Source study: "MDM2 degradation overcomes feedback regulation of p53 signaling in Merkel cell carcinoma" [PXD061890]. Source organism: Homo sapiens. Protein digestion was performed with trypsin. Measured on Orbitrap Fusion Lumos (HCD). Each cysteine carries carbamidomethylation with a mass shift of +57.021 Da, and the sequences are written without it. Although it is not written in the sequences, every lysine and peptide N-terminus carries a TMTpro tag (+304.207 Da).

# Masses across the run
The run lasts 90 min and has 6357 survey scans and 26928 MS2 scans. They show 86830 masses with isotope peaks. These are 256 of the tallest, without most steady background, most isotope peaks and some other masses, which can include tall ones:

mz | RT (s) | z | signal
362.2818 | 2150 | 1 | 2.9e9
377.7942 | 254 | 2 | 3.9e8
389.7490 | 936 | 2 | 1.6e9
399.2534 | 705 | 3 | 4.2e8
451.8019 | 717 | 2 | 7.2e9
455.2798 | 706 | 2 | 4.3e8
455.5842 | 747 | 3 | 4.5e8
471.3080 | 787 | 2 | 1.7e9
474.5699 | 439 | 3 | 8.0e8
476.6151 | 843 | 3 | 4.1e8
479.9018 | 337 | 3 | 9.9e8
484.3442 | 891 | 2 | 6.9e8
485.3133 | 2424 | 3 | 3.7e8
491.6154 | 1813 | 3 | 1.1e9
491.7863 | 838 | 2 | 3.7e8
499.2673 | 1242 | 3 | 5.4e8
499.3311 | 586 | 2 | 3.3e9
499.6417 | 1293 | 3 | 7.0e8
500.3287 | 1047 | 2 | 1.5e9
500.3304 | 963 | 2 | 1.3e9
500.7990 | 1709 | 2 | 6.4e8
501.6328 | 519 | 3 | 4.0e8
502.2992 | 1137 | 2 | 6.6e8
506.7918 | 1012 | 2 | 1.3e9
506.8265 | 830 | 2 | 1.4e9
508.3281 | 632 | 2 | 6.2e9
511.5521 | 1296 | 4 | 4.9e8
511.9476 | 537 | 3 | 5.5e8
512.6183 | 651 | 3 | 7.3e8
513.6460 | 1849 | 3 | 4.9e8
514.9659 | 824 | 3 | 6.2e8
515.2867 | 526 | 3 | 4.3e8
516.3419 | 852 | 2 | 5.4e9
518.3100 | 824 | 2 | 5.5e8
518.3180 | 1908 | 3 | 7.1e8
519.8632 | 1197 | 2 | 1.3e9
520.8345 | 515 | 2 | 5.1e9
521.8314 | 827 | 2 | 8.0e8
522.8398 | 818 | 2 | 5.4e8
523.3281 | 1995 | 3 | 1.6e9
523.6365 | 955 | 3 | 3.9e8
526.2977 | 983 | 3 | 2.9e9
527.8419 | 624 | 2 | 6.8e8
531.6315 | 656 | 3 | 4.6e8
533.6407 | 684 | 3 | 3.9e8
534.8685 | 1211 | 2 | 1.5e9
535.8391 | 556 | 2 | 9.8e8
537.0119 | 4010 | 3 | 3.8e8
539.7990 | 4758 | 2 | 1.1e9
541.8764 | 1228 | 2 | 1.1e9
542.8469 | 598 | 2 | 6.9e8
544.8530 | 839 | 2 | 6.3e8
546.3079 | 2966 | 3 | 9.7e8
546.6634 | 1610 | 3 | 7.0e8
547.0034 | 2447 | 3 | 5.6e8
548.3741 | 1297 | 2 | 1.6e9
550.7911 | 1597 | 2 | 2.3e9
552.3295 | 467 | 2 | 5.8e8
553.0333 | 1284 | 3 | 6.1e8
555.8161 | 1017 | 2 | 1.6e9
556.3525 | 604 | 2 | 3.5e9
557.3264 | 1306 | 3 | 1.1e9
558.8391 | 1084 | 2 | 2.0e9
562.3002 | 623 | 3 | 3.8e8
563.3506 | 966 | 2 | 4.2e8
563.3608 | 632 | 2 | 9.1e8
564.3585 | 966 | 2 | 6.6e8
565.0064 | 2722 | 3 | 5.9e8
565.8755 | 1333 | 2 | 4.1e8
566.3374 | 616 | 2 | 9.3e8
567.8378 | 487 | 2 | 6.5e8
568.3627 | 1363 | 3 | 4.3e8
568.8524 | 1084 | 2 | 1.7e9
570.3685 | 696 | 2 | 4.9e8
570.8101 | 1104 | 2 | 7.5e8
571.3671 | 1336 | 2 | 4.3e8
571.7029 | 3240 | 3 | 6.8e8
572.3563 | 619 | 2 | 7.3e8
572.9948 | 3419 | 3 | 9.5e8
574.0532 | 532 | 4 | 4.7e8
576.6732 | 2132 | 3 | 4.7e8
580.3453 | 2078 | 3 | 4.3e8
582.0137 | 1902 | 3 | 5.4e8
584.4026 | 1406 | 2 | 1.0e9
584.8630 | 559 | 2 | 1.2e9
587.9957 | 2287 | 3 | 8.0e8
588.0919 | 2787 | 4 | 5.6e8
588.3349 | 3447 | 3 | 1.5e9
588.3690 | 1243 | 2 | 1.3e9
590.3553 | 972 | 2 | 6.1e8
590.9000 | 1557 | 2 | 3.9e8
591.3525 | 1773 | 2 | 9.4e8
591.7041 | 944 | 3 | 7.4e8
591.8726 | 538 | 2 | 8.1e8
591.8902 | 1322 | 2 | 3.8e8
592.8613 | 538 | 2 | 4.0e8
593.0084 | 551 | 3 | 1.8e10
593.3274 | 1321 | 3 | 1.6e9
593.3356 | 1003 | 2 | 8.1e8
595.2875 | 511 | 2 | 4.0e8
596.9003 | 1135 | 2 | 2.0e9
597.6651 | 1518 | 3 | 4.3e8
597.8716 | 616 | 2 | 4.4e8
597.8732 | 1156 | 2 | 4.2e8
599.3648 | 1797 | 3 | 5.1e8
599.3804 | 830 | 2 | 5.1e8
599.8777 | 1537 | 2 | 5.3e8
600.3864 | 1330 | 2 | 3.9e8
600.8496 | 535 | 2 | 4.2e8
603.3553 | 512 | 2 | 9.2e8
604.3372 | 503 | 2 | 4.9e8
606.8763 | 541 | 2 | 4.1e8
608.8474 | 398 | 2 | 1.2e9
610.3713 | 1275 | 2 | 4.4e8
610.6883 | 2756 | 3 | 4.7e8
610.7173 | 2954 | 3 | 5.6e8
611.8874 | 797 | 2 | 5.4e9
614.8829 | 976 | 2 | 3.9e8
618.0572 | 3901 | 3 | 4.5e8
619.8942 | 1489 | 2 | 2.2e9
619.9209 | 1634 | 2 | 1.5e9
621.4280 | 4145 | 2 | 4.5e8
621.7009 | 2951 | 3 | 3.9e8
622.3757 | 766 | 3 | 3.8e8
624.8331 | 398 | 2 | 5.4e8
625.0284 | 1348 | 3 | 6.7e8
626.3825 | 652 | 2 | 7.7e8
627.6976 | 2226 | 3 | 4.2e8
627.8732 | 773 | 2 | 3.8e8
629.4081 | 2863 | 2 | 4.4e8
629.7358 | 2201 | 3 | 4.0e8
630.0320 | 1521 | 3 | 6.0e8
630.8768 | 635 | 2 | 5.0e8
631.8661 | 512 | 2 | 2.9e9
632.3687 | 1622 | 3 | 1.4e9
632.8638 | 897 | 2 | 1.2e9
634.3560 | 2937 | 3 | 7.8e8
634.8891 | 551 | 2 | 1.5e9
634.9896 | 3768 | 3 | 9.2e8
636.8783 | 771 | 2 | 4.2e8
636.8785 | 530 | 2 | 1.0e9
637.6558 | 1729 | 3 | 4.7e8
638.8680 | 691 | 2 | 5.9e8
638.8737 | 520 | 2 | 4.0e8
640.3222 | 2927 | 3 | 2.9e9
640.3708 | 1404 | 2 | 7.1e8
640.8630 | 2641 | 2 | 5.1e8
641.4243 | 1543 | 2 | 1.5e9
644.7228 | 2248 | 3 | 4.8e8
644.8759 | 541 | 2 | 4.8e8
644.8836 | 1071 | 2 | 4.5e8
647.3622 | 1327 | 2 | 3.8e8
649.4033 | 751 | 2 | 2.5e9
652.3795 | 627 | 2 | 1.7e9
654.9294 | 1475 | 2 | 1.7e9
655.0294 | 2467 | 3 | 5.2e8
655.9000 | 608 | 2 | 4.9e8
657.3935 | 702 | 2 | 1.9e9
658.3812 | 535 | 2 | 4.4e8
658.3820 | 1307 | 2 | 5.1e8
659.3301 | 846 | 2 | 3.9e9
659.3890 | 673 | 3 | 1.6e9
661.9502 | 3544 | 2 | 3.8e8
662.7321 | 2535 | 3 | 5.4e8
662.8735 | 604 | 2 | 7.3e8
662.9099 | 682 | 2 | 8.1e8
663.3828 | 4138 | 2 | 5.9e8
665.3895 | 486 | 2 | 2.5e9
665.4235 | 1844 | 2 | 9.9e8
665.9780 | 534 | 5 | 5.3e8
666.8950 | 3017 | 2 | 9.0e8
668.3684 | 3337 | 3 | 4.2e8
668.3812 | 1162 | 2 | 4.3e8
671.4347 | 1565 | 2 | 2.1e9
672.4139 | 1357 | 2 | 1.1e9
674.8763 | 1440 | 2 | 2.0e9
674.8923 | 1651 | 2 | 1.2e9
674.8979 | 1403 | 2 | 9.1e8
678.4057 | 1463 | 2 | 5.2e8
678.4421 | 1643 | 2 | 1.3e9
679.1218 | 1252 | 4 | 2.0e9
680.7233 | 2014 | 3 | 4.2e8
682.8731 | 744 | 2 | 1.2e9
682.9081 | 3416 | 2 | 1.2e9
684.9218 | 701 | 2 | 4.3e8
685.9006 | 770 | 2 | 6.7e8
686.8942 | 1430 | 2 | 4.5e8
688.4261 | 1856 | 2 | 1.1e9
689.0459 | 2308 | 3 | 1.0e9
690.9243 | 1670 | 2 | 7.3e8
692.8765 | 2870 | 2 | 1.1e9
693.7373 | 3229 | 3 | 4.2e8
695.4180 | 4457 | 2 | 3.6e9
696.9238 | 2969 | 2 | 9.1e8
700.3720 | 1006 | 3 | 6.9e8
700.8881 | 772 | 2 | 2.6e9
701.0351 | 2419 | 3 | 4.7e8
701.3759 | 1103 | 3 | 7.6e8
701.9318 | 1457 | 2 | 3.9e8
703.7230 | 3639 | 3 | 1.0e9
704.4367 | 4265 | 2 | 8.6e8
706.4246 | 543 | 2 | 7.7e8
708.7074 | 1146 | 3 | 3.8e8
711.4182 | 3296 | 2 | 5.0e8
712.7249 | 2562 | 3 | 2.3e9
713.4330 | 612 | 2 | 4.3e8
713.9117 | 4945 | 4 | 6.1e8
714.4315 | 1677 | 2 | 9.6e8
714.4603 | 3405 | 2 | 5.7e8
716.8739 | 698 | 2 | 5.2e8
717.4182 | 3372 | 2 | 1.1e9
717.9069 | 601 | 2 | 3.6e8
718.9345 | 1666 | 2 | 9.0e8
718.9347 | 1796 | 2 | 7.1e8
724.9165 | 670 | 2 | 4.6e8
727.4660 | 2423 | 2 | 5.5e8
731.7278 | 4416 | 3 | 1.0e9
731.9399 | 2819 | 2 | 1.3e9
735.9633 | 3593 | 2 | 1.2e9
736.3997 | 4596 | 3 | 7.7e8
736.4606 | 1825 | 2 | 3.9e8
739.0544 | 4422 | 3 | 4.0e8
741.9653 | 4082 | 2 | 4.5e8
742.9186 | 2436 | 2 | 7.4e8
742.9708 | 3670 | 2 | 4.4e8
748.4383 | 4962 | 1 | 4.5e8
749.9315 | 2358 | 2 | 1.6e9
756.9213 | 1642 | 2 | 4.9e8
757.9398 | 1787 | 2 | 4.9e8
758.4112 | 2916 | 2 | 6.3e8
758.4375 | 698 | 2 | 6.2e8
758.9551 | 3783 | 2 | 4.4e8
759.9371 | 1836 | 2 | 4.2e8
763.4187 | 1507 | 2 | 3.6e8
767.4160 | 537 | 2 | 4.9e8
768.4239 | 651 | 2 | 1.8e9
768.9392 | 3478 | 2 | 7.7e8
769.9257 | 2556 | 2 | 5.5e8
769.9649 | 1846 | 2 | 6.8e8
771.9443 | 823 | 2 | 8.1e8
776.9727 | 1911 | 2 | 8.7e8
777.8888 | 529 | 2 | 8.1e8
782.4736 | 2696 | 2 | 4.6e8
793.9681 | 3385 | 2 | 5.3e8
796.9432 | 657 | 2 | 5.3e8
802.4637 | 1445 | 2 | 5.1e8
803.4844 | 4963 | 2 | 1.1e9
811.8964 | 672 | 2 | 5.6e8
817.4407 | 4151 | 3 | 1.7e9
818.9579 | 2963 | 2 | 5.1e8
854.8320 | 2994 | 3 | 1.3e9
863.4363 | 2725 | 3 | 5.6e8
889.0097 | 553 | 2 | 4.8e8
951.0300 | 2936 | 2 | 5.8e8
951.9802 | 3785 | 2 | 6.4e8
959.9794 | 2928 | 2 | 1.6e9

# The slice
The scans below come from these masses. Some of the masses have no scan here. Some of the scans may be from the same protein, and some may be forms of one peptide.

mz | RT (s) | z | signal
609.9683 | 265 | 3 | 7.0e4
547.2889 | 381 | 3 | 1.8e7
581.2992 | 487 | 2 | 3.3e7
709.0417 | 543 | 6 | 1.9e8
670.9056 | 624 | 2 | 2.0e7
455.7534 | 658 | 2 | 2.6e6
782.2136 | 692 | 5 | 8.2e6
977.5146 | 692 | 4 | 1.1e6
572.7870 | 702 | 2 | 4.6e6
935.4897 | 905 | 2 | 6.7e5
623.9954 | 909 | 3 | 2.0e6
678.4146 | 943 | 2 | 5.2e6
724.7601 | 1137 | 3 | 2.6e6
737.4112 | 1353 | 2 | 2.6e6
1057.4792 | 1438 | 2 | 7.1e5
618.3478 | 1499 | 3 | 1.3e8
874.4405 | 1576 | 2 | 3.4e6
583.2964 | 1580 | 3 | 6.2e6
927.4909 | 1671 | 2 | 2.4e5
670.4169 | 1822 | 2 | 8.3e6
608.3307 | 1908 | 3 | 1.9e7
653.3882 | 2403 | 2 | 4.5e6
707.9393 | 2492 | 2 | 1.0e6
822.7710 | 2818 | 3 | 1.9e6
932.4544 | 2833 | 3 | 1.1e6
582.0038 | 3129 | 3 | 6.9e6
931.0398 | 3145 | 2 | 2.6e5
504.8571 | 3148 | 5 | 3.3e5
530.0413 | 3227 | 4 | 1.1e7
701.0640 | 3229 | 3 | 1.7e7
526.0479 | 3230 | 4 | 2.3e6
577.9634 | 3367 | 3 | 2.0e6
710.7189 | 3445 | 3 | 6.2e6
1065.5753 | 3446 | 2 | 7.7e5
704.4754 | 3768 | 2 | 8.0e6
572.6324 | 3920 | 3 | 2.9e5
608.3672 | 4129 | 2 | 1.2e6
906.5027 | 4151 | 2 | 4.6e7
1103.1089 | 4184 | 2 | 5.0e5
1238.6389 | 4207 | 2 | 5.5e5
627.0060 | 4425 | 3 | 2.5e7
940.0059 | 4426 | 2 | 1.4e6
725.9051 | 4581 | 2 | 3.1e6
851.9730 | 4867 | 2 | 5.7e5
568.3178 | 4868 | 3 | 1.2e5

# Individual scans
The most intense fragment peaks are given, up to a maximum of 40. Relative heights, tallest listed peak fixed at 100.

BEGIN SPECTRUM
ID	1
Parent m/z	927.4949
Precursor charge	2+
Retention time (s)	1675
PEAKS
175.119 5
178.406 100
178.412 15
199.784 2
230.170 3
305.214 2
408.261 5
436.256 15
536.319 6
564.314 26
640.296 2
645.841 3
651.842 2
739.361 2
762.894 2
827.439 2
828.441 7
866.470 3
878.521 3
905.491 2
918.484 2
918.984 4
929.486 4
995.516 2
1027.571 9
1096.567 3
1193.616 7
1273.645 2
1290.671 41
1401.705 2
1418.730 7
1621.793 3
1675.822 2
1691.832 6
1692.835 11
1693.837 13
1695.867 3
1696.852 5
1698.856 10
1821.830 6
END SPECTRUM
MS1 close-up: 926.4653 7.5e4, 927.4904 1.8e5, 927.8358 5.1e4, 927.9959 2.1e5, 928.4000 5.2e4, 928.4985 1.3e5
Potential peptides:
#1 MQPPTESQVTYLR: 99%
Assigned peaks: {"1290.671": "y11", "564.314": "b2", "436.256": "b1", "1193.616": "y10", "1418.730": "y12", "536.319": "a2", "408.261": "a1", "175.119": "y1", "918.984": "p-NH3^2", "645.841": "y11^2", "866.470": "y7", "1096.567": "y9", "1273.645": "y11-NH3", "1401.705": "y12-NH3", "305.214": "whole tag", "918.484": "p-H2O^2", "995.516": "y8", "640.296": "int(PPTESQ)"}

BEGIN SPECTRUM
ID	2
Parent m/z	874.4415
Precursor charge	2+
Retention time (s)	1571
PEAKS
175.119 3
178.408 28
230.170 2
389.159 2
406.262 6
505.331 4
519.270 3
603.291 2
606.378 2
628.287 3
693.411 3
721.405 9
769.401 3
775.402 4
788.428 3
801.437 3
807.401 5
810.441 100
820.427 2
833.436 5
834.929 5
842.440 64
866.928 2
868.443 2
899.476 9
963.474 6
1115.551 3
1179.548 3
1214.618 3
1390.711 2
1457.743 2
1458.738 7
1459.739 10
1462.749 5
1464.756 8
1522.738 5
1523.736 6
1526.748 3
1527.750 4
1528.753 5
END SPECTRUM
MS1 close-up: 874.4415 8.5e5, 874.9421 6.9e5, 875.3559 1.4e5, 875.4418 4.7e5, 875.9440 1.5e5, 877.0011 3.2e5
Potential peptides:
#1 TVTDM[+15.9949]LM[+15.9949]TICAR: 90%
Assigned peaks: {"842.440": "p-CH4SO^2", "721.405": "b4", "963.474": "y8-CH4SO", "406.262": "b1", "505.331": "b2", "693.411": "a4", "519.270": "y4", "1179.548": "y10-CH4SO", "175.119": "y1", "603.291": "y5-NH3", "606.378": "b3", "389.159": "y3-NH3", "868.443": "b5"}

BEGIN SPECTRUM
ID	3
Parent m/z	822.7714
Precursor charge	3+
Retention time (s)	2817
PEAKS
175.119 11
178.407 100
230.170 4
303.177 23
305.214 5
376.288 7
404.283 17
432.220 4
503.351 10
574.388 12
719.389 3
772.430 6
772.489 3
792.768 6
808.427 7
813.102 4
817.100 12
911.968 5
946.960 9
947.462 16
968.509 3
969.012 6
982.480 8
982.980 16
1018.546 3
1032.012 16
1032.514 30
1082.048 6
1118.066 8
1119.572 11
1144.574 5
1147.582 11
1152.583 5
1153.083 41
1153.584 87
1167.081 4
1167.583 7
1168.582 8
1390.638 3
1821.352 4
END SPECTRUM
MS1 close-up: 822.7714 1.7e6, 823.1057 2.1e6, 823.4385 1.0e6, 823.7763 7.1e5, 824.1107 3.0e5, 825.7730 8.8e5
Potential peptides:
#1 VVAPTISSPVCQEQLVEAGR plus a sodium ion in place of a proton (+21.982 Da), site not determined: 40%
Assigned peaks: {"1032.514": "y19^2 iso1", "303.177": "y3", "404.283": "b1", "982.980": "y18^2 iso1", "1032.012": "y19^2", "947.462": "y17^2 iso1", "574.388": "b3", "817.100": "p-NH3^3", "175.119": "y1", "503.351": "b2", "946.960": "y17^2", "982.480": "y18^2", "376.288": "a1", "772.430": "y7", "305.214": "whole tag", "432.220": "y4", "1390.638": "y12-NH3", "772.489": "b5"}

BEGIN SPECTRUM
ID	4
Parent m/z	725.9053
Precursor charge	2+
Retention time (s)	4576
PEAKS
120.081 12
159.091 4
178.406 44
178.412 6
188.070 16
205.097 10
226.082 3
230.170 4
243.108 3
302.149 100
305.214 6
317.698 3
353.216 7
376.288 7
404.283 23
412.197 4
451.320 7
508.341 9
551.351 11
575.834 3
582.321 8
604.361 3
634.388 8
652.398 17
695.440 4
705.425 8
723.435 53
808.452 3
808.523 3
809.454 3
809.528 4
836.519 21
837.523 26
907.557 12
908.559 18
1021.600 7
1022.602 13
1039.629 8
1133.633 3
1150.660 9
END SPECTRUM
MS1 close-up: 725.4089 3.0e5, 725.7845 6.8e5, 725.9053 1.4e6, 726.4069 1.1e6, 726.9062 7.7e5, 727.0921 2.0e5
Potential peptides:
#1 VFTAIANQPW: 99%
Assigned peaks: {"302.149": "y2", "723.435": "b4", "404.283": "b1", "836.519": "b5", "652.398": "b3", "120.081": "immonium F", "907.557": "b6", "551.351": "b2", "205.097": "y1", "705.425": "b4-H2O", "634.388": "b3-H2O", "1021.600": "b7", "376.288": "a1", "305.214": "whole tag", "695.440": "a4", "159.091": "immonium W", "412.197": "y3-H2O", "808.523": "a5", "243.108": "int(NQ)"}

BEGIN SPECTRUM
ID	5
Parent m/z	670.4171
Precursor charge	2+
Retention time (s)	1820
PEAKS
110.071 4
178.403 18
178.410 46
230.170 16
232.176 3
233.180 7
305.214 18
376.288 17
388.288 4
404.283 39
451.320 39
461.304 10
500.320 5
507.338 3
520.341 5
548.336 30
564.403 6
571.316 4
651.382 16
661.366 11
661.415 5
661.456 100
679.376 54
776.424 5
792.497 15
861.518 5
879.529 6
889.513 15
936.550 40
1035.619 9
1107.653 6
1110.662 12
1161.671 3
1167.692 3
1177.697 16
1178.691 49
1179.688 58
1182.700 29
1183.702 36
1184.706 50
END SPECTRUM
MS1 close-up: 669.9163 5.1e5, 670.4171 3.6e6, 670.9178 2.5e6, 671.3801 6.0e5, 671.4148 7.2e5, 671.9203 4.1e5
Potential peptides:
#1 VGSMPLK: 99%
Assigned peaks: {"661.456": "y3", "679.376": "b4", "936.550": "y6", "404.283": "b1", "451.320": "y1", "548.336": "b3", "305.214": "whole tag", "376.288": "a1", "651.382": "a4", "792.497": "y4", "889.513": "b6", "661.366": "b4-H2O", "461.304": "b2", "879.529": "y5", "564.403": "y2", "861.518": "y5-H2O", "661.415": "p-H2O^2", "520.341": "a3", "776.424": "b5"}

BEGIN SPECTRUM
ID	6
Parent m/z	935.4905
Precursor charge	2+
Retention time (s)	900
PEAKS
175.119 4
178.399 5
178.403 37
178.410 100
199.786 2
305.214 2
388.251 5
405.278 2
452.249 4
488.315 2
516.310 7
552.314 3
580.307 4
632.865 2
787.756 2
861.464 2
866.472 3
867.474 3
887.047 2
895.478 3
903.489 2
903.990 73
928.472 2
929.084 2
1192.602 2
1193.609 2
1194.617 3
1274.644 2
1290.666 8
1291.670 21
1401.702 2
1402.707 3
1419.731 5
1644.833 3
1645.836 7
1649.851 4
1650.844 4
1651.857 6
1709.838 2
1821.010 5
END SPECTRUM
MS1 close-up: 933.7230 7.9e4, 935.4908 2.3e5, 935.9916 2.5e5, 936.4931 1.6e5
Compared with scan 1, the neutral mass is about 15.99 Da heavier. The peaks in common include that scan's y1, y7, y10 and y11. Shifted by that mass: that scan's b1 to 452.249, b2 to 580.307.
Potential peptides:
#1 M[+15.9949]QPPTESQVTYLR: 90%
Assigned peaks: {"1290.666": "y11", "516.310": "b2-CH4SO", "452.249": "b1", "175.119": "y1", "580.307": "b2", "867.474": "y7 iso1", "552.314": "y4", "866.472": "y7", "305.214": "whole tag", "1193.609": "y10", "1401.702": "b10-H2O", "903.489": "p-CH4SO^2"}

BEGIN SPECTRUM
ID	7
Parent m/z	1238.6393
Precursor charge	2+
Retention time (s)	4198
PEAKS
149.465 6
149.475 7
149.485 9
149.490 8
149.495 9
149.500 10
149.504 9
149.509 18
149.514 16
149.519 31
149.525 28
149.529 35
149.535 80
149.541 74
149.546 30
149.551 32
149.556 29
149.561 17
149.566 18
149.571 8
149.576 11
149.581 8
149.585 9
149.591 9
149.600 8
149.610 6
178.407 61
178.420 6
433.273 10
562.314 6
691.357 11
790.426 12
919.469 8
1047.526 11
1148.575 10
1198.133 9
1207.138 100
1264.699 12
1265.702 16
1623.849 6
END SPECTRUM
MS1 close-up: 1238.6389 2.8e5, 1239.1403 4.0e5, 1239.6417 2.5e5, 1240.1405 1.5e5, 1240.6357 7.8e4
Potential peptides:
#1 QEEVEQTPLQEALNQLM[+15.9949]R: 90%
Assigned peaks: {"1265.702": "y11-CH4SO iso1", "1264.699": "y11-CH4SO", "790.426": "b4", "691.357": "b3", "1047.526": "b6", "1148.575": "b7", "433.273": "b1", "919.469": "b5", "562.314": "b2"}

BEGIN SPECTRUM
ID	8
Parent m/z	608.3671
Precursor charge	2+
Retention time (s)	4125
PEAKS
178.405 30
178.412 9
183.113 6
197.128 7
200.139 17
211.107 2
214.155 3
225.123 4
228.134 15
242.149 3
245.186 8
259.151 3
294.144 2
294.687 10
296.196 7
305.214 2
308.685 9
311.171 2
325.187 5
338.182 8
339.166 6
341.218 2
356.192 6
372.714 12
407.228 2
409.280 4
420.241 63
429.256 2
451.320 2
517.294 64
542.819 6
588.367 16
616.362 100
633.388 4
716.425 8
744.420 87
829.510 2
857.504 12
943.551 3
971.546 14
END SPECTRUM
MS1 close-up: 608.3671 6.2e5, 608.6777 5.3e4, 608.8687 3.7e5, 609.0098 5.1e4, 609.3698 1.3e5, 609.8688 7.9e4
Potential peptides:
#1 DPVQLNLL: 99%
Assigned peaks: {"616.362": "b3", "744.420": "b4", "517.294": "b2", "420.241": "b1", "200.139": "int(VQ-CO)", "588.367": "a3", "228.134": "int(VQ)", "971.546": "b6", "857.504": "b5", "245.186": "y2", "716.425": "a4", "197.128": "int(PV)", "356.192": "int(QLN)", "325.187": "int(PVQ)", "214.155": "int(QL-CO)", "242.149": "int(QL)", "943.551": "a6", "341.218": "y3-H2O", "829.510": "a5", "305.214": "whole tag"}

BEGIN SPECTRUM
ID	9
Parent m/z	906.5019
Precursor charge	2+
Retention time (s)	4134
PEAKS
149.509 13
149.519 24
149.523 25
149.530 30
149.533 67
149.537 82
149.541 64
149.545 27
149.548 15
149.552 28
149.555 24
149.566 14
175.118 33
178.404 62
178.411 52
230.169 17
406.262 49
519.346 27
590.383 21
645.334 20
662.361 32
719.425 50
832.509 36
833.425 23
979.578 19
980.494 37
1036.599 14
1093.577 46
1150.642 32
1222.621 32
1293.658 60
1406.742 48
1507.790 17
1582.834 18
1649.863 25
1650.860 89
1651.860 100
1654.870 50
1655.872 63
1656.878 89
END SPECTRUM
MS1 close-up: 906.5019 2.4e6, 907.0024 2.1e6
Potential peptides:
#1 TIAEIFGNPNYLR: 99%
Assigned peaks: {"1293.658": "y11", "719.425": "b4", "406.262": "b1", "1406.742": "y12", "1093.577": "y9", "980.494": "y8", "832.509": "b5", "175.118": "y1", "662.361": "y5", "1150.642": "b8", "1222.621": "y10", "519.346": "b2", "833.425": "y7", "590.383": "b3", "645.334": "y5-NH3", "979.578": "b6", "1036.599": "b7"}

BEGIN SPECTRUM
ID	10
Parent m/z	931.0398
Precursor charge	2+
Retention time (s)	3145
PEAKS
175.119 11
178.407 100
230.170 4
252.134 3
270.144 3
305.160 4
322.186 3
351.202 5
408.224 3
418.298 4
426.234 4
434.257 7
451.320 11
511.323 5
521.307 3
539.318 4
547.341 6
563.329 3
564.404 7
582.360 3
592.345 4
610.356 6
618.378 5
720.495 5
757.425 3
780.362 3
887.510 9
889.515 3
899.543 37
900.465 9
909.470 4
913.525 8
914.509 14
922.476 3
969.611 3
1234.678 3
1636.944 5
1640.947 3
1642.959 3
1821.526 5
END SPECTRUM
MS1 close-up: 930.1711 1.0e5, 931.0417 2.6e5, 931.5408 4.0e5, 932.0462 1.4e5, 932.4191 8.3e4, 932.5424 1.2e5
Potential peptides:
#1 ELAM[+15.9949]QTFGVLK: 90%
Assigned peaks: {"451.320": "y1", "434.257": "b1", "564.404": "y2", "547.341": "b2", "618.378": "b3", "720.495": "y4"}

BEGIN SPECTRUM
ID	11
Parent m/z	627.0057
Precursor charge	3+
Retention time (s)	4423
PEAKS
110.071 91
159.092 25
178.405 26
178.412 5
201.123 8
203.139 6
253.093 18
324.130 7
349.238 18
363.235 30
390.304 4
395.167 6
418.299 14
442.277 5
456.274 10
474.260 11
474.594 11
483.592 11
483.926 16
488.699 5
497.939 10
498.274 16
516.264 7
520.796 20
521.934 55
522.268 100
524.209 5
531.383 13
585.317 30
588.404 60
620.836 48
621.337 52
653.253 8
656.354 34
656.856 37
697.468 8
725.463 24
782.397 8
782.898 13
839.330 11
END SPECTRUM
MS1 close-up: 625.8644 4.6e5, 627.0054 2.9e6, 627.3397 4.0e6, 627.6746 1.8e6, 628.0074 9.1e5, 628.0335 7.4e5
Potential peptides:
#1 LLGHWEEAAHDLAL: 99%
Assigned peaks: {"110.071": "immonium H", "588.404": "b3", "621.337": "b8^2 iso1", "620.836": "b8^2", "656.856": "b9^2 iso1", "656.354": "b9^2", "585.317": "b7^2", "363.235": "b4^2", "159.092": "immonium W", "725.463": "b4", "520.796": "b6^2", "253.093": "int(HD)", "418.299": "b1", "531.383": "b2", "782.898": "b11^2 iso1", "456.274": "b5^2", "697.468": "a4", "782.397": "b11^2", "324.130": "int(AHD)", "395.167": "int(AAHD)", "203.139": "y2", "390.304": "a1"}

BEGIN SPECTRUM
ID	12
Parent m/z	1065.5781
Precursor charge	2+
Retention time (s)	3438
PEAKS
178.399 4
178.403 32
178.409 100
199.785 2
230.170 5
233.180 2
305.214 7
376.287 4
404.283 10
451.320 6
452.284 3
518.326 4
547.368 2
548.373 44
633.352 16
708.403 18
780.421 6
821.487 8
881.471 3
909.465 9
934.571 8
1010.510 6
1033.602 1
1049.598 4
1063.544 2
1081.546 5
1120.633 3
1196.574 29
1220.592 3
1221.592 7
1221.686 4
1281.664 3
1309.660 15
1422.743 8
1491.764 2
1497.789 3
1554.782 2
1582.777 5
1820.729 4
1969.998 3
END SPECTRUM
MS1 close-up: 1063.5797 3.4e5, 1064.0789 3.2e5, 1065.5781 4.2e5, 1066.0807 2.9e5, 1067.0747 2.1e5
Potential peptides:
#1 VNDFETADILCPK: 99%
Assigned peaks: {"548.373": "y2", "1196.574": "b8", "708.403": "y3", "633.352": "b3", "1309.660": "b9", "404.283": "b1", "909.465": "b5", "821.487": "y4", "934.571": "y5", "1422.743": "b10", "305.214": "whole tag", "780.421": "b4", "451.320": "y1", "1010.510": "b6", "1582.777": "b11", "1081.546": "b7", "518.326": "b2", "1049.598": "y6", "376.287": "a1", "1221.686": "y8", "1120.633": "y7", "1281.664": "a9", "1497.789": "y10", "881.471": "a5", "1063.544": "b7-H2O", "1554.782": "a11"}

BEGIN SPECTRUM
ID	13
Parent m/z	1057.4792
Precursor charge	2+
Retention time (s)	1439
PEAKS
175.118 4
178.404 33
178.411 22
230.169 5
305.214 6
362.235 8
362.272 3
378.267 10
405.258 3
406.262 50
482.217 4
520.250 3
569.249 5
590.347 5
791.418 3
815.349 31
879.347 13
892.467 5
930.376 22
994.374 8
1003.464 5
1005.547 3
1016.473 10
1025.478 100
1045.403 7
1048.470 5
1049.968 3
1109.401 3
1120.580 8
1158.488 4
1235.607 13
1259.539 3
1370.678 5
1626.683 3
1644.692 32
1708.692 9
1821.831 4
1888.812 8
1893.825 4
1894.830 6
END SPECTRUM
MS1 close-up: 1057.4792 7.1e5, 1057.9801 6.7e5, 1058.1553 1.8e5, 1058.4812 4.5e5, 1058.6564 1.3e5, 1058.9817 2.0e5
Potential peptides:
#1 TPSSNTLDDYM[+15.9949]SCFR: 99%
Assigned peaks: {"1025.478": "p-CH4SO^2", "406.262": "b1", "1644.692": "y14-CH4SO", "815.349": "y6-CH4SO", "930.376": "y7-CH4SO", "1235.607": "b9", "879.347": "y6", "378.267": "a1", "1708.692": "y14", "994.374": "y7", "1120.580": "b8", "1045.403": "y8-CH4SO", "305.214": "whole tag", "569.249": "y4", "1048.470": "p-H2O^2", "590.347": "b3", "892.467": "b6", "482.217": "y3", "1158.488": "y9-CH4SO", "175.118": "y1", "1259.539": "y10-CH4SO", "791.418": "b5", "1109.401": "y8", "1005.547": "b7"}

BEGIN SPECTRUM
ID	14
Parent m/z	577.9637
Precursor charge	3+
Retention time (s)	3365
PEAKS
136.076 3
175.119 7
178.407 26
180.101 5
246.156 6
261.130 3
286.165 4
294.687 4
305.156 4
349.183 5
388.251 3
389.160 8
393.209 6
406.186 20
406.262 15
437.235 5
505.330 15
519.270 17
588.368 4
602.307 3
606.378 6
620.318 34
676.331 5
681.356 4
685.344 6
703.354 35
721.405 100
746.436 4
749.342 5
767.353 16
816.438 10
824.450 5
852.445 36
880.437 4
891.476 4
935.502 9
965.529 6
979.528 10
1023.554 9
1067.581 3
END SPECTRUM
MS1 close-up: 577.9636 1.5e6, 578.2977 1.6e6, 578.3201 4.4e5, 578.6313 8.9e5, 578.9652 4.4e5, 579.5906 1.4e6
Against scan 2, the neutral mass is about 16.00 Da lighter. The peaks in common include scan 2's b1, b2, b3, b4, y1 and y4. Moved by the same mass: scan 2's b5 to 852.445.
Potential peptides:
#1 TVTDMLM[+15.9949]TICAR: 99%
Assigned peaks: {"721.405": "b4", "852.445": "b5", "703.354": "y6-CH4SO", "620.318": "y5", "406.186": "y3", "519.270": "y4", "767.353": "y6", "505.330": "b2", "406.262": "b1", "816.438": "y7-CH4SO", "389.160": "y3-NH3", "175.119": "y1", "246.156": "y2", "965.529": "b6", "606.378": "b3", "749.342": "y6-H2O", "824.450": "a5", "588.368": "b3-H2O", "880.437": "y7", "602.307": "y5-H2O"}

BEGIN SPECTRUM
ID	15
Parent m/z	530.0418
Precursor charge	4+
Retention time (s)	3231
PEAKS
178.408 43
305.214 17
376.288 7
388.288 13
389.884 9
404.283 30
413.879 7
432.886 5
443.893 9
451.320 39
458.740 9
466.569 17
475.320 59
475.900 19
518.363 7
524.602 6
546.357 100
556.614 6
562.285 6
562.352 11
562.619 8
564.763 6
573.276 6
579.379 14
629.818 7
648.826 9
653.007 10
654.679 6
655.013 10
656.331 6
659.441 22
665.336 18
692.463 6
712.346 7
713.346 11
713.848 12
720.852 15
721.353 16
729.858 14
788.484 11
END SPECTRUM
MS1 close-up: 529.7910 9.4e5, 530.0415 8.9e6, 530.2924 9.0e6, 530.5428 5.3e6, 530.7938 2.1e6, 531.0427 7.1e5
Potential peptides:
#1 VAAIEALNDGELQK plus a calcium ion in place of two protons (+37.947 Da), site not determined: 90%
Assigned peaks: {"546.357": "b3", "475.320": "b2", "451.320": "y1", "404.283": "b1", "659.441": "b4", "665.336": "y9^2", "305.214": "whole tag", "721.353": "y10-H2O^2 iso1", "720.852": "y10-H2O^2", "729.858": "y10^2", "579.379": "y2", "562.352": "y2-NH3", "788.484": "b5", "629.818": "y8^2", "518.363": "a3", "376.288": "a1", "692.463": "y3", "656.331": "y9-H2O^2", "564.763": "y7-NH3^2", "573.276": "y7^2"}

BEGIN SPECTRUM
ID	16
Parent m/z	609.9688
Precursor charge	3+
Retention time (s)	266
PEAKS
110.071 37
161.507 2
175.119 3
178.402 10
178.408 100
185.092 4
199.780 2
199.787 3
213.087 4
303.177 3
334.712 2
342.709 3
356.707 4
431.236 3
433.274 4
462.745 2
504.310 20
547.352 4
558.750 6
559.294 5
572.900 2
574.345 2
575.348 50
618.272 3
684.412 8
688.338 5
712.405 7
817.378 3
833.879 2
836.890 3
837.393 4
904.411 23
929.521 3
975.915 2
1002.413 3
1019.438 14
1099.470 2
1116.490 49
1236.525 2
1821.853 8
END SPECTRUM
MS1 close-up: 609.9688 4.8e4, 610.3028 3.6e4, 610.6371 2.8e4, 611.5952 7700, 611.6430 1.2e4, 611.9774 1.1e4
Potential peptides:
#1 GAAAHPDSEEQQQR: 99%
Assigned peaks: {"575.348": "b4", "1116.490": "y9", "110.071": "immonium H", "904.411": "y7", "504.310": "b3", "1019.438": "y8", "684.412": "a5", "712.405": "b5", "558.750": "y9^2", "688.338": "y5", "559.294": "y4", "433.274": "b2", "356.707": "b5^2", "213.087": "int(PD)", "547.352": "a4", "185.092": "int(PD-CO)", "817.378": "y6", "175.119": "y1", "618.272": "y10-H2O^2", "303.177": "y2", "431.236": "y3", "1002.413": "y8-NH3", "462.745": "b7^2", "1099.470": "y9-NH3", "1236.525": "y10-NH3"}

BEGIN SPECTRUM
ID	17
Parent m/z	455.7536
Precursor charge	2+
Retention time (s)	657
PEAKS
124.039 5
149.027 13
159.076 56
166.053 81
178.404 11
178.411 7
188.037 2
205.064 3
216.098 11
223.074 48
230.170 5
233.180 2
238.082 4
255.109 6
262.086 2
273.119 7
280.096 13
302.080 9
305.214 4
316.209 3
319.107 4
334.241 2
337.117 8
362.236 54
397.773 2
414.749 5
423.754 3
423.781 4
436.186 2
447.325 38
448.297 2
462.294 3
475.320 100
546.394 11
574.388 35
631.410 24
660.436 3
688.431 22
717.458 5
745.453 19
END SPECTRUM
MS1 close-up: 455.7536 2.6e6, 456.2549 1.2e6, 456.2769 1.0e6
Potential peptides:
#1 GIVGGGM[+15.9949]: 99%
Assigned peaks: {"475.320": "b2", "166.053": "y1", "159.076": "y2-CH4SO", "362.236": "b1", "223.074": "y2", "447.325": "a2", "574.388": "b3", "631.410": "b4", "688.431": "b5", "745.453": "b6", "280.096": "y3", "216.098": "y3-CH4SO", "546.394": "a3", "337.117": "y4", "273.119": "y4-CH4SO", "717.458": "a6", "305.214": "whole tag", "319.107": "y4-H2O", "660.436": "a5", "423.754": "p-CH4SO^2", "205.064": "y2-H2O", "334.241": "a1", "262.086": "y3-H2O", "436.186": "y5"}

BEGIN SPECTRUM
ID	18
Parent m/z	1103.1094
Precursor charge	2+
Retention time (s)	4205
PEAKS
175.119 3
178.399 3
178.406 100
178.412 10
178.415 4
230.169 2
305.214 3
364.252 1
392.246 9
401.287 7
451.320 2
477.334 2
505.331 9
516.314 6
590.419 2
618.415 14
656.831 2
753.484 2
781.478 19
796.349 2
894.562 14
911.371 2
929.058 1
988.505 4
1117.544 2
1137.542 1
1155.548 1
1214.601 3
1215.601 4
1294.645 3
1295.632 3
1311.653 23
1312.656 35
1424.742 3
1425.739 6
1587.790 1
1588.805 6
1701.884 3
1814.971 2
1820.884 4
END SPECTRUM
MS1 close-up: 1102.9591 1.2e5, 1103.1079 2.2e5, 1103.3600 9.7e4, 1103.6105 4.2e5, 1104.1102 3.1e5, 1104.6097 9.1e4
Potential peptides:
#1 SLLYLPPEQQTDDLLR: 99%
Assigned peaks: {"1312.656": "y11 iso1", "1311.653": "y11", "781.478": "b4", "894.562": "b5", "618.415": "b3", "505.331": "b2", "392.246": "b1", "401.287": "y3", "516.314": "y4", "988.505": "y8", "1215.601": "y10 iso1", "1214.601": "y10", "175.119": "y1", "1424.742": "y12", "305.214": "whole tag", "753.484": "a4", "477.334": "a2", "1117.544": "y9", "590.419": "a3", "1587.790": "y13", "364.252": "a1"}

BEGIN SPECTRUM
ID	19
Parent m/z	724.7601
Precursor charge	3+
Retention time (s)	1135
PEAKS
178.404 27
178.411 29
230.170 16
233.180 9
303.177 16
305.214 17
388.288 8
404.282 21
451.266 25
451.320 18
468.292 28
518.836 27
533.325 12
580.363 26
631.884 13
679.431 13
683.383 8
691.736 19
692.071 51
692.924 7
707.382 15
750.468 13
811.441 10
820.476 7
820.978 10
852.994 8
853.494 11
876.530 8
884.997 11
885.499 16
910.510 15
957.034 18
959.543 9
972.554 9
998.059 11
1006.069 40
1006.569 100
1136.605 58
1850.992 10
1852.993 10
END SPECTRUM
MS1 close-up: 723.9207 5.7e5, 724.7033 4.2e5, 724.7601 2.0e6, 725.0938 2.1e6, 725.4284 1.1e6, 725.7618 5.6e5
Potential peptides:
#1 VEAKPEVQSQPPRV: 99%
Assigned peaks: {"1136.605": "y10", "468.292": "y4", "518.836": "b4^2", "451.266": "y4-NH3", "404.282": "b1", "305.214": "whole tag", "885.499": "y13^2 iso1", "910.510": "y8", "631.884": "b6^2", "533.325": "b2", "853.494": "b10^2 iso1", "884.997": "y13^2", "811.441": "y7", "820.978": "y12^2 iso1", "683.383": "y6", "852.994": "b10^2", "820.476": "y12^2"}

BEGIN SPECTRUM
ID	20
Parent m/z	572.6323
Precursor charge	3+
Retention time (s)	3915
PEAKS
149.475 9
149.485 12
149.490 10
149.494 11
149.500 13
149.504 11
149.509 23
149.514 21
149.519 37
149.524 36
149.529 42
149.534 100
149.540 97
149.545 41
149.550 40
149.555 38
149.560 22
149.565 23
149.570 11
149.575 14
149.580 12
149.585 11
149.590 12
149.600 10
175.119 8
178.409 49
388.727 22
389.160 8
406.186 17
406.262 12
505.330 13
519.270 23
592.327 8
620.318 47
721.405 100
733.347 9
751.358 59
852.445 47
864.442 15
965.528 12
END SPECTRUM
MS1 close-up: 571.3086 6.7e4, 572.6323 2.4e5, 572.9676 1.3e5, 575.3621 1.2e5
Against scan 14, the neutral mass is about 15.99 Da lighter. Shared peaks include that scan's b2, b4, b5, b6, y1, y3, y4 and y5. Moved by the same mass: that scan's y6 to 751.358, y7 to 864.442.
Potential peptides:
#1 TVTDMLMTICAR: 99%
Assigned peaks: {"721.405": "b4", "751.358": "y6", "852.445": "b5", "620.318": "y5", "519.270": "y4", "406.186": "y3", "864.442": "y7", "505.330": "b2", "965.528": "b6", "406.262": "b1", "733.347": "y6-H2O", "175.119": "y1", "389.160": "y3-NH3"}

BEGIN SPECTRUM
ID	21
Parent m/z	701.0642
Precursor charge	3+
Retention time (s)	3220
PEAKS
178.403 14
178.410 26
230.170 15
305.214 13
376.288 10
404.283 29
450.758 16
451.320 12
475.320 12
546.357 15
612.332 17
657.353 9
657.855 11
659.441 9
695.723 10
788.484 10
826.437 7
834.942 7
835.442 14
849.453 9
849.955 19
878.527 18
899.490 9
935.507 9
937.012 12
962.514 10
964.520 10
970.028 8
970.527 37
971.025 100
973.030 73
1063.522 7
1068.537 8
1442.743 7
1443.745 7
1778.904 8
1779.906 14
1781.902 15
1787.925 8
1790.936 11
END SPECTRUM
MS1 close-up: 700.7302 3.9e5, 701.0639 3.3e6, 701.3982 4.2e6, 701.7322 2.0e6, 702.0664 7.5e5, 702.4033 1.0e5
Against scan 15, this peptide measures about 15.97 Da lighter. The peaks in common include scan 15's b1, b2, b3, b4, b5 and y1. Shifted by that mass, divided by the ion's charge: that scan's y9^2 to 657.353.
Potential peptides:
#1 VAAIEALNDGELQK plus a sodium ion in place of a proton (+21.982 Da), site not determined: 90%
Assigned peaks: {"404.283": "b1", "878.527": "y5", "546.357": "b3", "305.214": "whole tag", "475.320": "b2", "451.320": "y1", "657.855": "y9^2 iso1", "376.288": "a1", "788.484": "b5", "657.353": "y9^2", "659.441": "b4", "849.453": "y13^2", "1443.745": "y10 iso1", "1442.743": "y10"}

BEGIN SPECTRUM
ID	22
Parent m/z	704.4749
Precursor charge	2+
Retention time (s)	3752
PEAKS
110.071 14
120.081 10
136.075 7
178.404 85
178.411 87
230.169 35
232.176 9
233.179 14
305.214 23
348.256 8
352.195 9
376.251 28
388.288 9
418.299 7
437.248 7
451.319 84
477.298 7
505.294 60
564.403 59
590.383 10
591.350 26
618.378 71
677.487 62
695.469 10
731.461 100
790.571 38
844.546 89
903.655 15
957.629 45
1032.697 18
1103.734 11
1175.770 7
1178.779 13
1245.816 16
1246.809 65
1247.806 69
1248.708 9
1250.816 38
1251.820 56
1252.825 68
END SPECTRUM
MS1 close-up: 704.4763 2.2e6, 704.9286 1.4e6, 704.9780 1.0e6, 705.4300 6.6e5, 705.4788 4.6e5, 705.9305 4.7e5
Potential peptides:
#1 AELILLK: 25%
#2 AELLLLK: 25%
#3 AEIILLK: 25%
#4 AEILLLK: 15%
These differ only by I and L, which have the same mass.
Assigned peaks (first sequence): {"731.461": "b4", "844.546": "b5", "451.319": "y1", "618.378": "b3", "677.487": "y3", "505.294": "b2", "564.403": "y2", "957.629": "b6", "790.571": "y4", "376.251": "b1", "305.214": "whole tag", "1032.697": "y6", "903.655": "y5", "590.383": "a3", "695.469": "p-H2O^2", "348.256": "a1", "477.298": "a2"}

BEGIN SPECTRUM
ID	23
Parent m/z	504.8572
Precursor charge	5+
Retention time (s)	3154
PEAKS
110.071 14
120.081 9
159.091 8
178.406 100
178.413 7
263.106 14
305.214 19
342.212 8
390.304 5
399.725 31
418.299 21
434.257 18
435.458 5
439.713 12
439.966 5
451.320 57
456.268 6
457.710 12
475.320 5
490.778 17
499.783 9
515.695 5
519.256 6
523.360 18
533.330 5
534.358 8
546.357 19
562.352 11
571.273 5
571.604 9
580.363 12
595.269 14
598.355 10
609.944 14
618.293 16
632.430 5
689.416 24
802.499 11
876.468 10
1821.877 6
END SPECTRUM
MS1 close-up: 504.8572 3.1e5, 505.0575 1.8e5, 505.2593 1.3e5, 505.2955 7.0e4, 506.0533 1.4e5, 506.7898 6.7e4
Potential peptides: none found

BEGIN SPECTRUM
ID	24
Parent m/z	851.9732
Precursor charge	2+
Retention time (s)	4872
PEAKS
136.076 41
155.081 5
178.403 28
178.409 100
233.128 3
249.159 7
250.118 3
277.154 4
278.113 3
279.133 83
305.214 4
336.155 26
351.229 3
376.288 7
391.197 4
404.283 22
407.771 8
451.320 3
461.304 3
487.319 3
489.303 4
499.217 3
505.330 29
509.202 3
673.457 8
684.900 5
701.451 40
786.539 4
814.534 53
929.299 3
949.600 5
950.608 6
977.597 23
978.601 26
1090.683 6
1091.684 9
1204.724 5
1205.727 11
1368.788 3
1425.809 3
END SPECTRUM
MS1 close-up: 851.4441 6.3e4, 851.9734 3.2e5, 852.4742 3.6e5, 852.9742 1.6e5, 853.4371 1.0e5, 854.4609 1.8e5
Potential peptides:
#1 VTPVLYLNYGPY: 99%
Assigned peaks: {"279.133": "y2", "814.534": "b5", "136.076": "immonium Y", "701.451": "b4", "505.330": "b2", "978.601": "b6 iso1", "336.155": "y3", "977.597": "b6", "404.283": "b1", "673.457": "a4", "249.159": "int(LY-CO)", "376.288": "a1", "950.608": "a6 iso1", "1090.683": "b7", "155.081": "int(GP)", "949.600": "a6", "1204.724": "b8", "391.197": "int(YLN)", "305.214": "whole tag", "786.539": "a5", "489.303": "int(VLYL)", "277.154": "int(LY)", "250.118": "int(NY-CO)", "278.113": "int(NY)", "487.319": "b2-H2O", "499.217": "y4"}

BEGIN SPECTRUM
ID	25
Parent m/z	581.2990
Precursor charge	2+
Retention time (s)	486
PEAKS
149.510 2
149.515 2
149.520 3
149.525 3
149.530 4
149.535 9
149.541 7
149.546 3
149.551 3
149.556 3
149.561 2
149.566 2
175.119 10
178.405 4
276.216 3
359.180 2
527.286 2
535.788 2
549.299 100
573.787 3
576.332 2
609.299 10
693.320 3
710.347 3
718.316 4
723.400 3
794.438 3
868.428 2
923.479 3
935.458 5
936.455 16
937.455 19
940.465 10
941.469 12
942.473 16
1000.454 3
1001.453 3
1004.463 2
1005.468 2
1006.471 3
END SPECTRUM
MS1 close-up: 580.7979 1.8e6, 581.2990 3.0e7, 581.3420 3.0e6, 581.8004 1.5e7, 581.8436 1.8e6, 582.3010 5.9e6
Potential peptides:
#1 M[+15.9949]TSFAER: 90%
Assigned peaks: {"549.299": "p-CH4SO^2", "175.119": "y1", "609.299": "y5", "794.438": "b5-CH4SO", "923.479": "b6-CH4SO", "693.320": "y6-NH3", "723.400": "b4-CH4SO", "710.347": "y6", "576.332": "b3-CH4SO"}

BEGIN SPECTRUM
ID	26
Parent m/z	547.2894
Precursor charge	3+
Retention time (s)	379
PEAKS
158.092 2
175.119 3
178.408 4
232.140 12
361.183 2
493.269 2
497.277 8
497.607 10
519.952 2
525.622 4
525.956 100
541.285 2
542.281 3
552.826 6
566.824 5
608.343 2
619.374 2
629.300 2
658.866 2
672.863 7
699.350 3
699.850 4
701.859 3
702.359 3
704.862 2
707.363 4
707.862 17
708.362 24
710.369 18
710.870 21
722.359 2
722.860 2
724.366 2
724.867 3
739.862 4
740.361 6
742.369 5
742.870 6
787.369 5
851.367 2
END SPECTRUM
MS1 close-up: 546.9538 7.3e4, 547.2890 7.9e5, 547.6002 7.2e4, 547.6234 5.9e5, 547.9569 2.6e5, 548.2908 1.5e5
Potential peptides:
#1 LGSGR[+14.0157]GTGQM[+15.9949]EGR: 40%
Assigned peaks: {"525.956": "p-CH4SO^3", "232.140": "y2", "787.369": "y8-CH4SO", "566.824": "b9^2", "175.119": "y1", "724.867": "b12-NH3^2", "158.092": "y1-NH3", "724.366": "b12-H2O^2", "629.300": "y6-CH4SO", "704.862": "b11^2", "541.285": "p-H2O^3", "851.367": "y8", "619.374": "b4", "361.183": "y3"}

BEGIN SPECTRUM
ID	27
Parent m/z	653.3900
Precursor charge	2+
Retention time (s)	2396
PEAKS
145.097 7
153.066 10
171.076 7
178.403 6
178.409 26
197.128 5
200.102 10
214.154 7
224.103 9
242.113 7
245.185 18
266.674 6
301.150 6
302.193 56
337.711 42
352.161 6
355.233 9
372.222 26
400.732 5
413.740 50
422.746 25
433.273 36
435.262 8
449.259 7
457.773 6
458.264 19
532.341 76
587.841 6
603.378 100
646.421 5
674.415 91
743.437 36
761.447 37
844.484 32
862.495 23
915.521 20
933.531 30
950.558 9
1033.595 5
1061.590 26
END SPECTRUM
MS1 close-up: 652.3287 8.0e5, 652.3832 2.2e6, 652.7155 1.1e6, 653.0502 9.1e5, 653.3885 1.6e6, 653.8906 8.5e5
Potential peptides:
#1 QVAASTAQLL: 99%
Assigned peaks: {"603.378": "b3", "674.415": "b4", "532.341": "b2", "761.447": "b5", "433.273": "b1", "743.437": "b5-H2O", "844.484": "b6-H2O", "933.531": "b7", "1061.590": "b8", "862.495": "b6", "915.521": "b7-H2O", "245.185": "y2", "200.102": "int(AQ)", "355.233": "y3-H2O", "301.150": "int(TAQ)", "646.421": "a4", "1033.595": "a8"}

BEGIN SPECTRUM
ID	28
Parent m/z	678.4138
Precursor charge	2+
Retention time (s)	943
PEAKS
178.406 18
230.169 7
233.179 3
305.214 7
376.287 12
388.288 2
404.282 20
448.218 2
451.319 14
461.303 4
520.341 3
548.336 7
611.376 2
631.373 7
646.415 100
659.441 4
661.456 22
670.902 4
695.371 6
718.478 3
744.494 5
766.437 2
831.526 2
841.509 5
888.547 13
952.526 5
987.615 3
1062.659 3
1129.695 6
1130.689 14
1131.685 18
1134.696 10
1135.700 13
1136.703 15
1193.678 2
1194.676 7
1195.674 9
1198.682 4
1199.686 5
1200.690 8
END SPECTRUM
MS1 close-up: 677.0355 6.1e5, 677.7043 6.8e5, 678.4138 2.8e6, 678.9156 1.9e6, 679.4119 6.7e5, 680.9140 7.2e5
Relative to scan 5, this peptide measures about 15.99 Da heavier. Shared peaks include that scan's b1, b2, b3, y1 and y3. Shifted by that mass: that scan's b4 to 695.371.
Potential peptides:
#1 VGSM[+15.9949]PLK: 99%
Assigned peaks: {"646.415": "p-CH4SO^2", "661.456": "y3", "404.282": "b1", "451.319": "y1", "888.547": "y6-CH4SO", "376.287": "a1", "631.373": "b4-CH4SO", "548.336": "b3", "305.214": "whole tag", "695.371": "b4", "744.494": "y4-CH4SO", "841.509": "b6-CH4SO", "461.303": "b2", "520.341": "a3", "831.526": "y5-CH4SO"}

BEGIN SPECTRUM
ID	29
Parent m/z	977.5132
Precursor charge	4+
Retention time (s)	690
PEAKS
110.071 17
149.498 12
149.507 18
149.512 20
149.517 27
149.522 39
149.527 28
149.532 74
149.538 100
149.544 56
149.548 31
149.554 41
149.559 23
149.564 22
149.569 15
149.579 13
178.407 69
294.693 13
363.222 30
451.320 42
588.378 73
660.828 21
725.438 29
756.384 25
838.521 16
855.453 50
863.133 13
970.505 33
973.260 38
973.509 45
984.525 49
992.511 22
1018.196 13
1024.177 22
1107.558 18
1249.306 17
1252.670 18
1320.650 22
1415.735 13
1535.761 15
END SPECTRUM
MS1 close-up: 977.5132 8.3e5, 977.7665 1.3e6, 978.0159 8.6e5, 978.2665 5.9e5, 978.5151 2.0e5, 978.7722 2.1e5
Potential peptides:
#1 NSSYVHGGVDASGKPQEAVYGQNDIHHK: 90%
Assigned peaks: {"588.378": "y2", "855.453": "b5", "984.525": "b14^2", "973.509": "p-NH3^4 iso1", "451.320": "y1", "973.260": "p-NH3^4", "970.505": "y14^2", "363.222": "y3^2", "725.438": "y3", "756.384": "b4", "992.511": "b6", "1320.650": "b10", "660.828": "b10^2", "1252.670": "y8", "110.071": "immonium H", "838.521": "y4", "294.693": "y2^2", "1018.196": "y23^3", "863.133": "y18^3", "1415.735": "y9"}

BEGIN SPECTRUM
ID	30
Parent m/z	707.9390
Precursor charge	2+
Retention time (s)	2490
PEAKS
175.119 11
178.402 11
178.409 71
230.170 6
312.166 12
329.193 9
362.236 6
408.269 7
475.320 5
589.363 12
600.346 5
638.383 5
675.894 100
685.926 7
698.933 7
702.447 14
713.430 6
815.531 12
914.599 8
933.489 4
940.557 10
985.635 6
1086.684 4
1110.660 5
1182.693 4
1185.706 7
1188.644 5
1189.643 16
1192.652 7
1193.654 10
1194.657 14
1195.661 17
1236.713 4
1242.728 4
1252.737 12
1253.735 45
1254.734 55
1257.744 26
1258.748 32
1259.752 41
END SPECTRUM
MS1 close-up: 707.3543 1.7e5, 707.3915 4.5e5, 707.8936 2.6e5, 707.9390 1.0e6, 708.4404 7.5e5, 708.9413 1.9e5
Potential peptides:
#1 GINIIVATPGR: 99%
Assigned peaks: {"702.447": "b4", "589.363": "b3", "312.166": "y3-NH3", "815.531": "b5", "175.119": "y1", "940.557": "y9", "329.193": "y3", "914.599": "b6", "698.933": "p-H2O^2", "985.635": "b7", "362.236": "b1", "713.430": "y7", "600.346": "y6", "475.320": "b2", "1086.684": "b8"}

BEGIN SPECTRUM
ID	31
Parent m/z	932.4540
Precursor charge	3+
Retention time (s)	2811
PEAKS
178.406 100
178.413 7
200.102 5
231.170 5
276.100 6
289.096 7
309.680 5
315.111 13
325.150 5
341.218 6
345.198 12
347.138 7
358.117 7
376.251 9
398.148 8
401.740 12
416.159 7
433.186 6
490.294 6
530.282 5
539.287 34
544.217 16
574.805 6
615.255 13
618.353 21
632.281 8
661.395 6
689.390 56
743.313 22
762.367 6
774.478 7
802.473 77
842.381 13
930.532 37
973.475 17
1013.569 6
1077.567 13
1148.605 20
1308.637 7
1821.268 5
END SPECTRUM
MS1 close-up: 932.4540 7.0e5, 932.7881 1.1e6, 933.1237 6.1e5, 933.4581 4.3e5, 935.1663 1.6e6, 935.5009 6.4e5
Potential peptides:
#1 ANQAIQM[+15.9949]ACQSLGEPGCTQAQVL: 99%
Assigned peaks: {"802.473": "b5", "689.390": "b4", "930.532": "b6", "618.353": "b3", "1148.605": "b8", "973.475": "y9", "544.217": "int(PGCTQ)", "315.111": "int(PGC)", "1077.567": "b7", "615.255": "int(PGCTQA)", "376.251": "b1", "774.478": "a5", "289.096": "int(CQ)", "416.159": "int(PGCT)", "1308.637": "b9", "347.138": "int(QM[+15.9949]A)", "276.100": "int(QM[+15.9949])", "661.395": "a4", "341.218": "y3-H2O", "490.294": "b2", "1013.569": "b7-CH4SO", "200.102": "int(QA)", "231.170": "y2"}

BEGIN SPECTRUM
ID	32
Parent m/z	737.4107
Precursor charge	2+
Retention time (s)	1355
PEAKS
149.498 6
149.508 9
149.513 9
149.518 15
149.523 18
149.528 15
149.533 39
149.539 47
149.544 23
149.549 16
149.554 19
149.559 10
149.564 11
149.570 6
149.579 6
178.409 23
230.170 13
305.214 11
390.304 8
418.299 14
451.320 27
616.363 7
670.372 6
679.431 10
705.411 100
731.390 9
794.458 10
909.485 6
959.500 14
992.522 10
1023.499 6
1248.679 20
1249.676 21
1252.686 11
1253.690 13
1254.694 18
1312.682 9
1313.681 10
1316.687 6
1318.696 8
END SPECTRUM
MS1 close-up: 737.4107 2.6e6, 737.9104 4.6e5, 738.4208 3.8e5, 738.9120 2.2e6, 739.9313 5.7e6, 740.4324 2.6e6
Potential peptides:
#1 LM[+15.9949]DDLDK: 90%
Assigned peaks: {"705.411": "p-CH4SO^2", "451.320": "y1", "418.299": "b1", "959.500": "b6-CH4SO", "305.214": "whole tag", "794.458": "y4", "992.522": "y6-CH4SO", "679.431": "y3", "731.390": "b4-CH4SO", "390.304": "a1", "616.363": "b3-CH4SO", "1023.499": "b6", "909.485": "y5"}

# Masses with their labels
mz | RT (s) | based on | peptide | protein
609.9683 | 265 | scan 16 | GAAAHPDSEEQQQR | TLN1
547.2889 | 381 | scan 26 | LGSGR[+14.0157]GTGQM[+15.9949]EGR (only a guess) | G3BP2, if the peptide is right
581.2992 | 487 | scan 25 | M[+15.9949]TSFAER | CAMSAP3 (or a close relative)
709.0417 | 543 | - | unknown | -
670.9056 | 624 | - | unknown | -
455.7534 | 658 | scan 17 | GIVGGGM[+15.9949] | G3BP2
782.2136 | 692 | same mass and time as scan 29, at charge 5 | NSSYVHGGVDASGKPQEAVYGQNDIHHK | G3BP2
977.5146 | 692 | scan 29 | NSSYVHGGVDASGKPQEAVYGQNDIHHK | G3BP2
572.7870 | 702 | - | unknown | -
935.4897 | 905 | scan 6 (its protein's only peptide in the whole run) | M[+15.9949]QPPTESQVTYLR | DHX37 (rests on one peptide)
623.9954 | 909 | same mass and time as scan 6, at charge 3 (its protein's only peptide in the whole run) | M[+15.9949]QPPTESQVTYLR | DHX37 (rests on one peptide)
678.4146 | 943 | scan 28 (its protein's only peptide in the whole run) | VGSM[+15.9949]PLK | EXOSC1 (rests on one peptide)
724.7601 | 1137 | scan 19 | VEAKPEVQSQPPRV | G3BP2
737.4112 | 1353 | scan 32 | LM[+15.9949]DDLDK | CAMSAP3
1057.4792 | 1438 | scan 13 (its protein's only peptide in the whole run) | TPSSNTLDDYM[+15.9949]SCFR | TTK (rests on one peptide)
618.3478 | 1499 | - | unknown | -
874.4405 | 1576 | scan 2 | TVTDM[+15.9949]LM[+15.9949]TICAR | TLN1
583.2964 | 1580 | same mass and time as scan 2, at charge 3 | TVTDM[+15.9949]LM[+15.9949]TICAR | TLN1
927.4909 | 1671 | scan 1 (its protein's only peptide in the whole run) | MQPPTESQVTYLR | DHX37 (rests on one peptide)
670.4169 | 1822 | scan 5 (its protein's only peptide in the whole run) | VGSMPLK | EXOSC1 (rests on one peptide)
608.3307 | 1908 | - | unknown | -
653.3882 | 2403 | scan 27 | QVAASTAQLL | TLN1 (or a close relative)
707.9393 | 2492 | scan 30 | GINIIVATPGR | DDX18
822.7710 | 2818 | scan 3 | VVAPTISSPVCQEQLVEAGR and a sodium ion in place of a proton (+21.982 Da), position not fixed by the fragments (only a guess) | TLN1, if the peptide is right
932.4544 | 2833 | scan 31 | ANQAIQM[+15.9949]ACQSLGEPGCTQAQVL | TLN1
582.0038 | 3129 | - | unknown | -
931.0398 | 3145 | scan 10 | ELAM[+15.9949]QTFGVLK | DDX18
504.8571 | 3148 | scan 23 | unknown | -
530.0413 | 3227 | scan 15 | VAAIEALNDGELQK plus a calcium ion in place of two protons (+37.947 Da), site not determined | ST13 (or a close relative)
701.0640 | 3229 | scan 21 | VAAIEALNDGELQK with a sodium ion in place of a proton (+21.982 Da) (unlocalised) | ST13 (or a close relative)
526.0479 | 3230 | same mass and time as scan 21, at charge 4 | VAAIEALNDGELQK with a sodium ion in place of a proton (+21.982 Da) (unlocalised) | ST13 (or a close relative)
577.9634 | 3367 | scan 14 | TVTDMLM[+15.9949]TICAR | TLN1
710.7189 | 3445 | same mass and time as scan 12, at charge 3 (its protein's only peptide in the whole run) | VNDFETADILCPK | NUF2 (rests on one peptide)
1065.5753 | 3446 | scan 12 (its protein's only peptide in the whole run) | VNDFETADILCPK | NUF2 (rests on one peptide)
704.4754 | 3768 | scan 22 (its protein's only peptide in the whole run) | AELILLK (I or L uncertain) | OLA1 (or a close relative) (rests on one peptide)
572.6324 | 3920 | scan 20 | TVTDMLMTICAR | TLN1
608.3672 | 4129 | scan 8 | DPVQLNLL | TLN1 (or a close relative)
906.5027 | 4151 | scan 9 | TIAEIFGNPNYLR | PSMD5
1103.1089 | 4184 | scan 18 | SLLYLPPEQQTDDLLR | PSMD5
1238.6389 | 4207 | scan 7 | QEEVEQTPLQEALNQLM[+15.9949]R | BRD7
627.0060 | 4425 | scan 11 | LLGHWEEAAHDLAL | ST13 (or a close relative)
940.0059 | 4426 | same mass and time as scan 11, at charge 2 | LLGHWEEAAHDLAL | ST13 (or a close relative)
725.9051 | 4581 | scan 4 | VFTAIANQPW | PSMD5
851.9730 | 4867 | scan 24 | VTPVLYLNYGPY | BRD7
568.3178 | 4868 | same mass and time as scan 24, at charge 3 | VTPVLYLNYGPY | BRD7

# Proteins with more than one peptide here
- Scans 2, 8, 14, 16, 20, 27 and 31: 5 peptides of Talin-1 (TLN1, Q9Y490). These scans cover residues 107-118, 208-215, 876-889, 1470-1492 and 2430-2439 of its 2541 residues. 2 of the peptides could also come from a close relative. Scan 3 may belong here too.
- Scans 4, 9 and 18: 3 peptides of 26S proteasome non-ATPase regulatory subunit 5 (PSMD5, Q16401). These scans cover residues 367-382, 417-426 and 468-480 of its 504 residues.
- Scans 7 and 24: 2 peptides of Bromodomain-containing protein 7 (BRD7, Q9NPI1). These scans cover residues 128-145 and 396-407 of its 651 residues.
- Scans 10 and 30: 2 peptides of ATP-dependent RNA helicase DDX18 (DDX18, Q9NVP1). These scans cover residues 262-272 and 301-311 of its 670 residues.
- Scans 11, 15 and 21: 2 peptides of Hsc70-interacting protein (ST13, P50502). These scans cover residues 119-132 and 194-207 of its 369 residues. Each could also come from a close relative.
- Scans 17, 19 and 29: 3 peptides of Ras GTPase-activating protein-binding protein 2 (G3BP2, Q9UN86). These scans cover residues 37-64, 278-291 and 439-445 of its 482 residues. Scan 26 may belong here too.
- Scans 25 and 32: 2 peptides of Calmodulin-regulated spectrin-associated protein 3 (CAMSAP3, Q9P1Y5). These scans cover residues 564-570 and 990-996 of its 1249 residues. 1 of the peptides could also come from a close relative.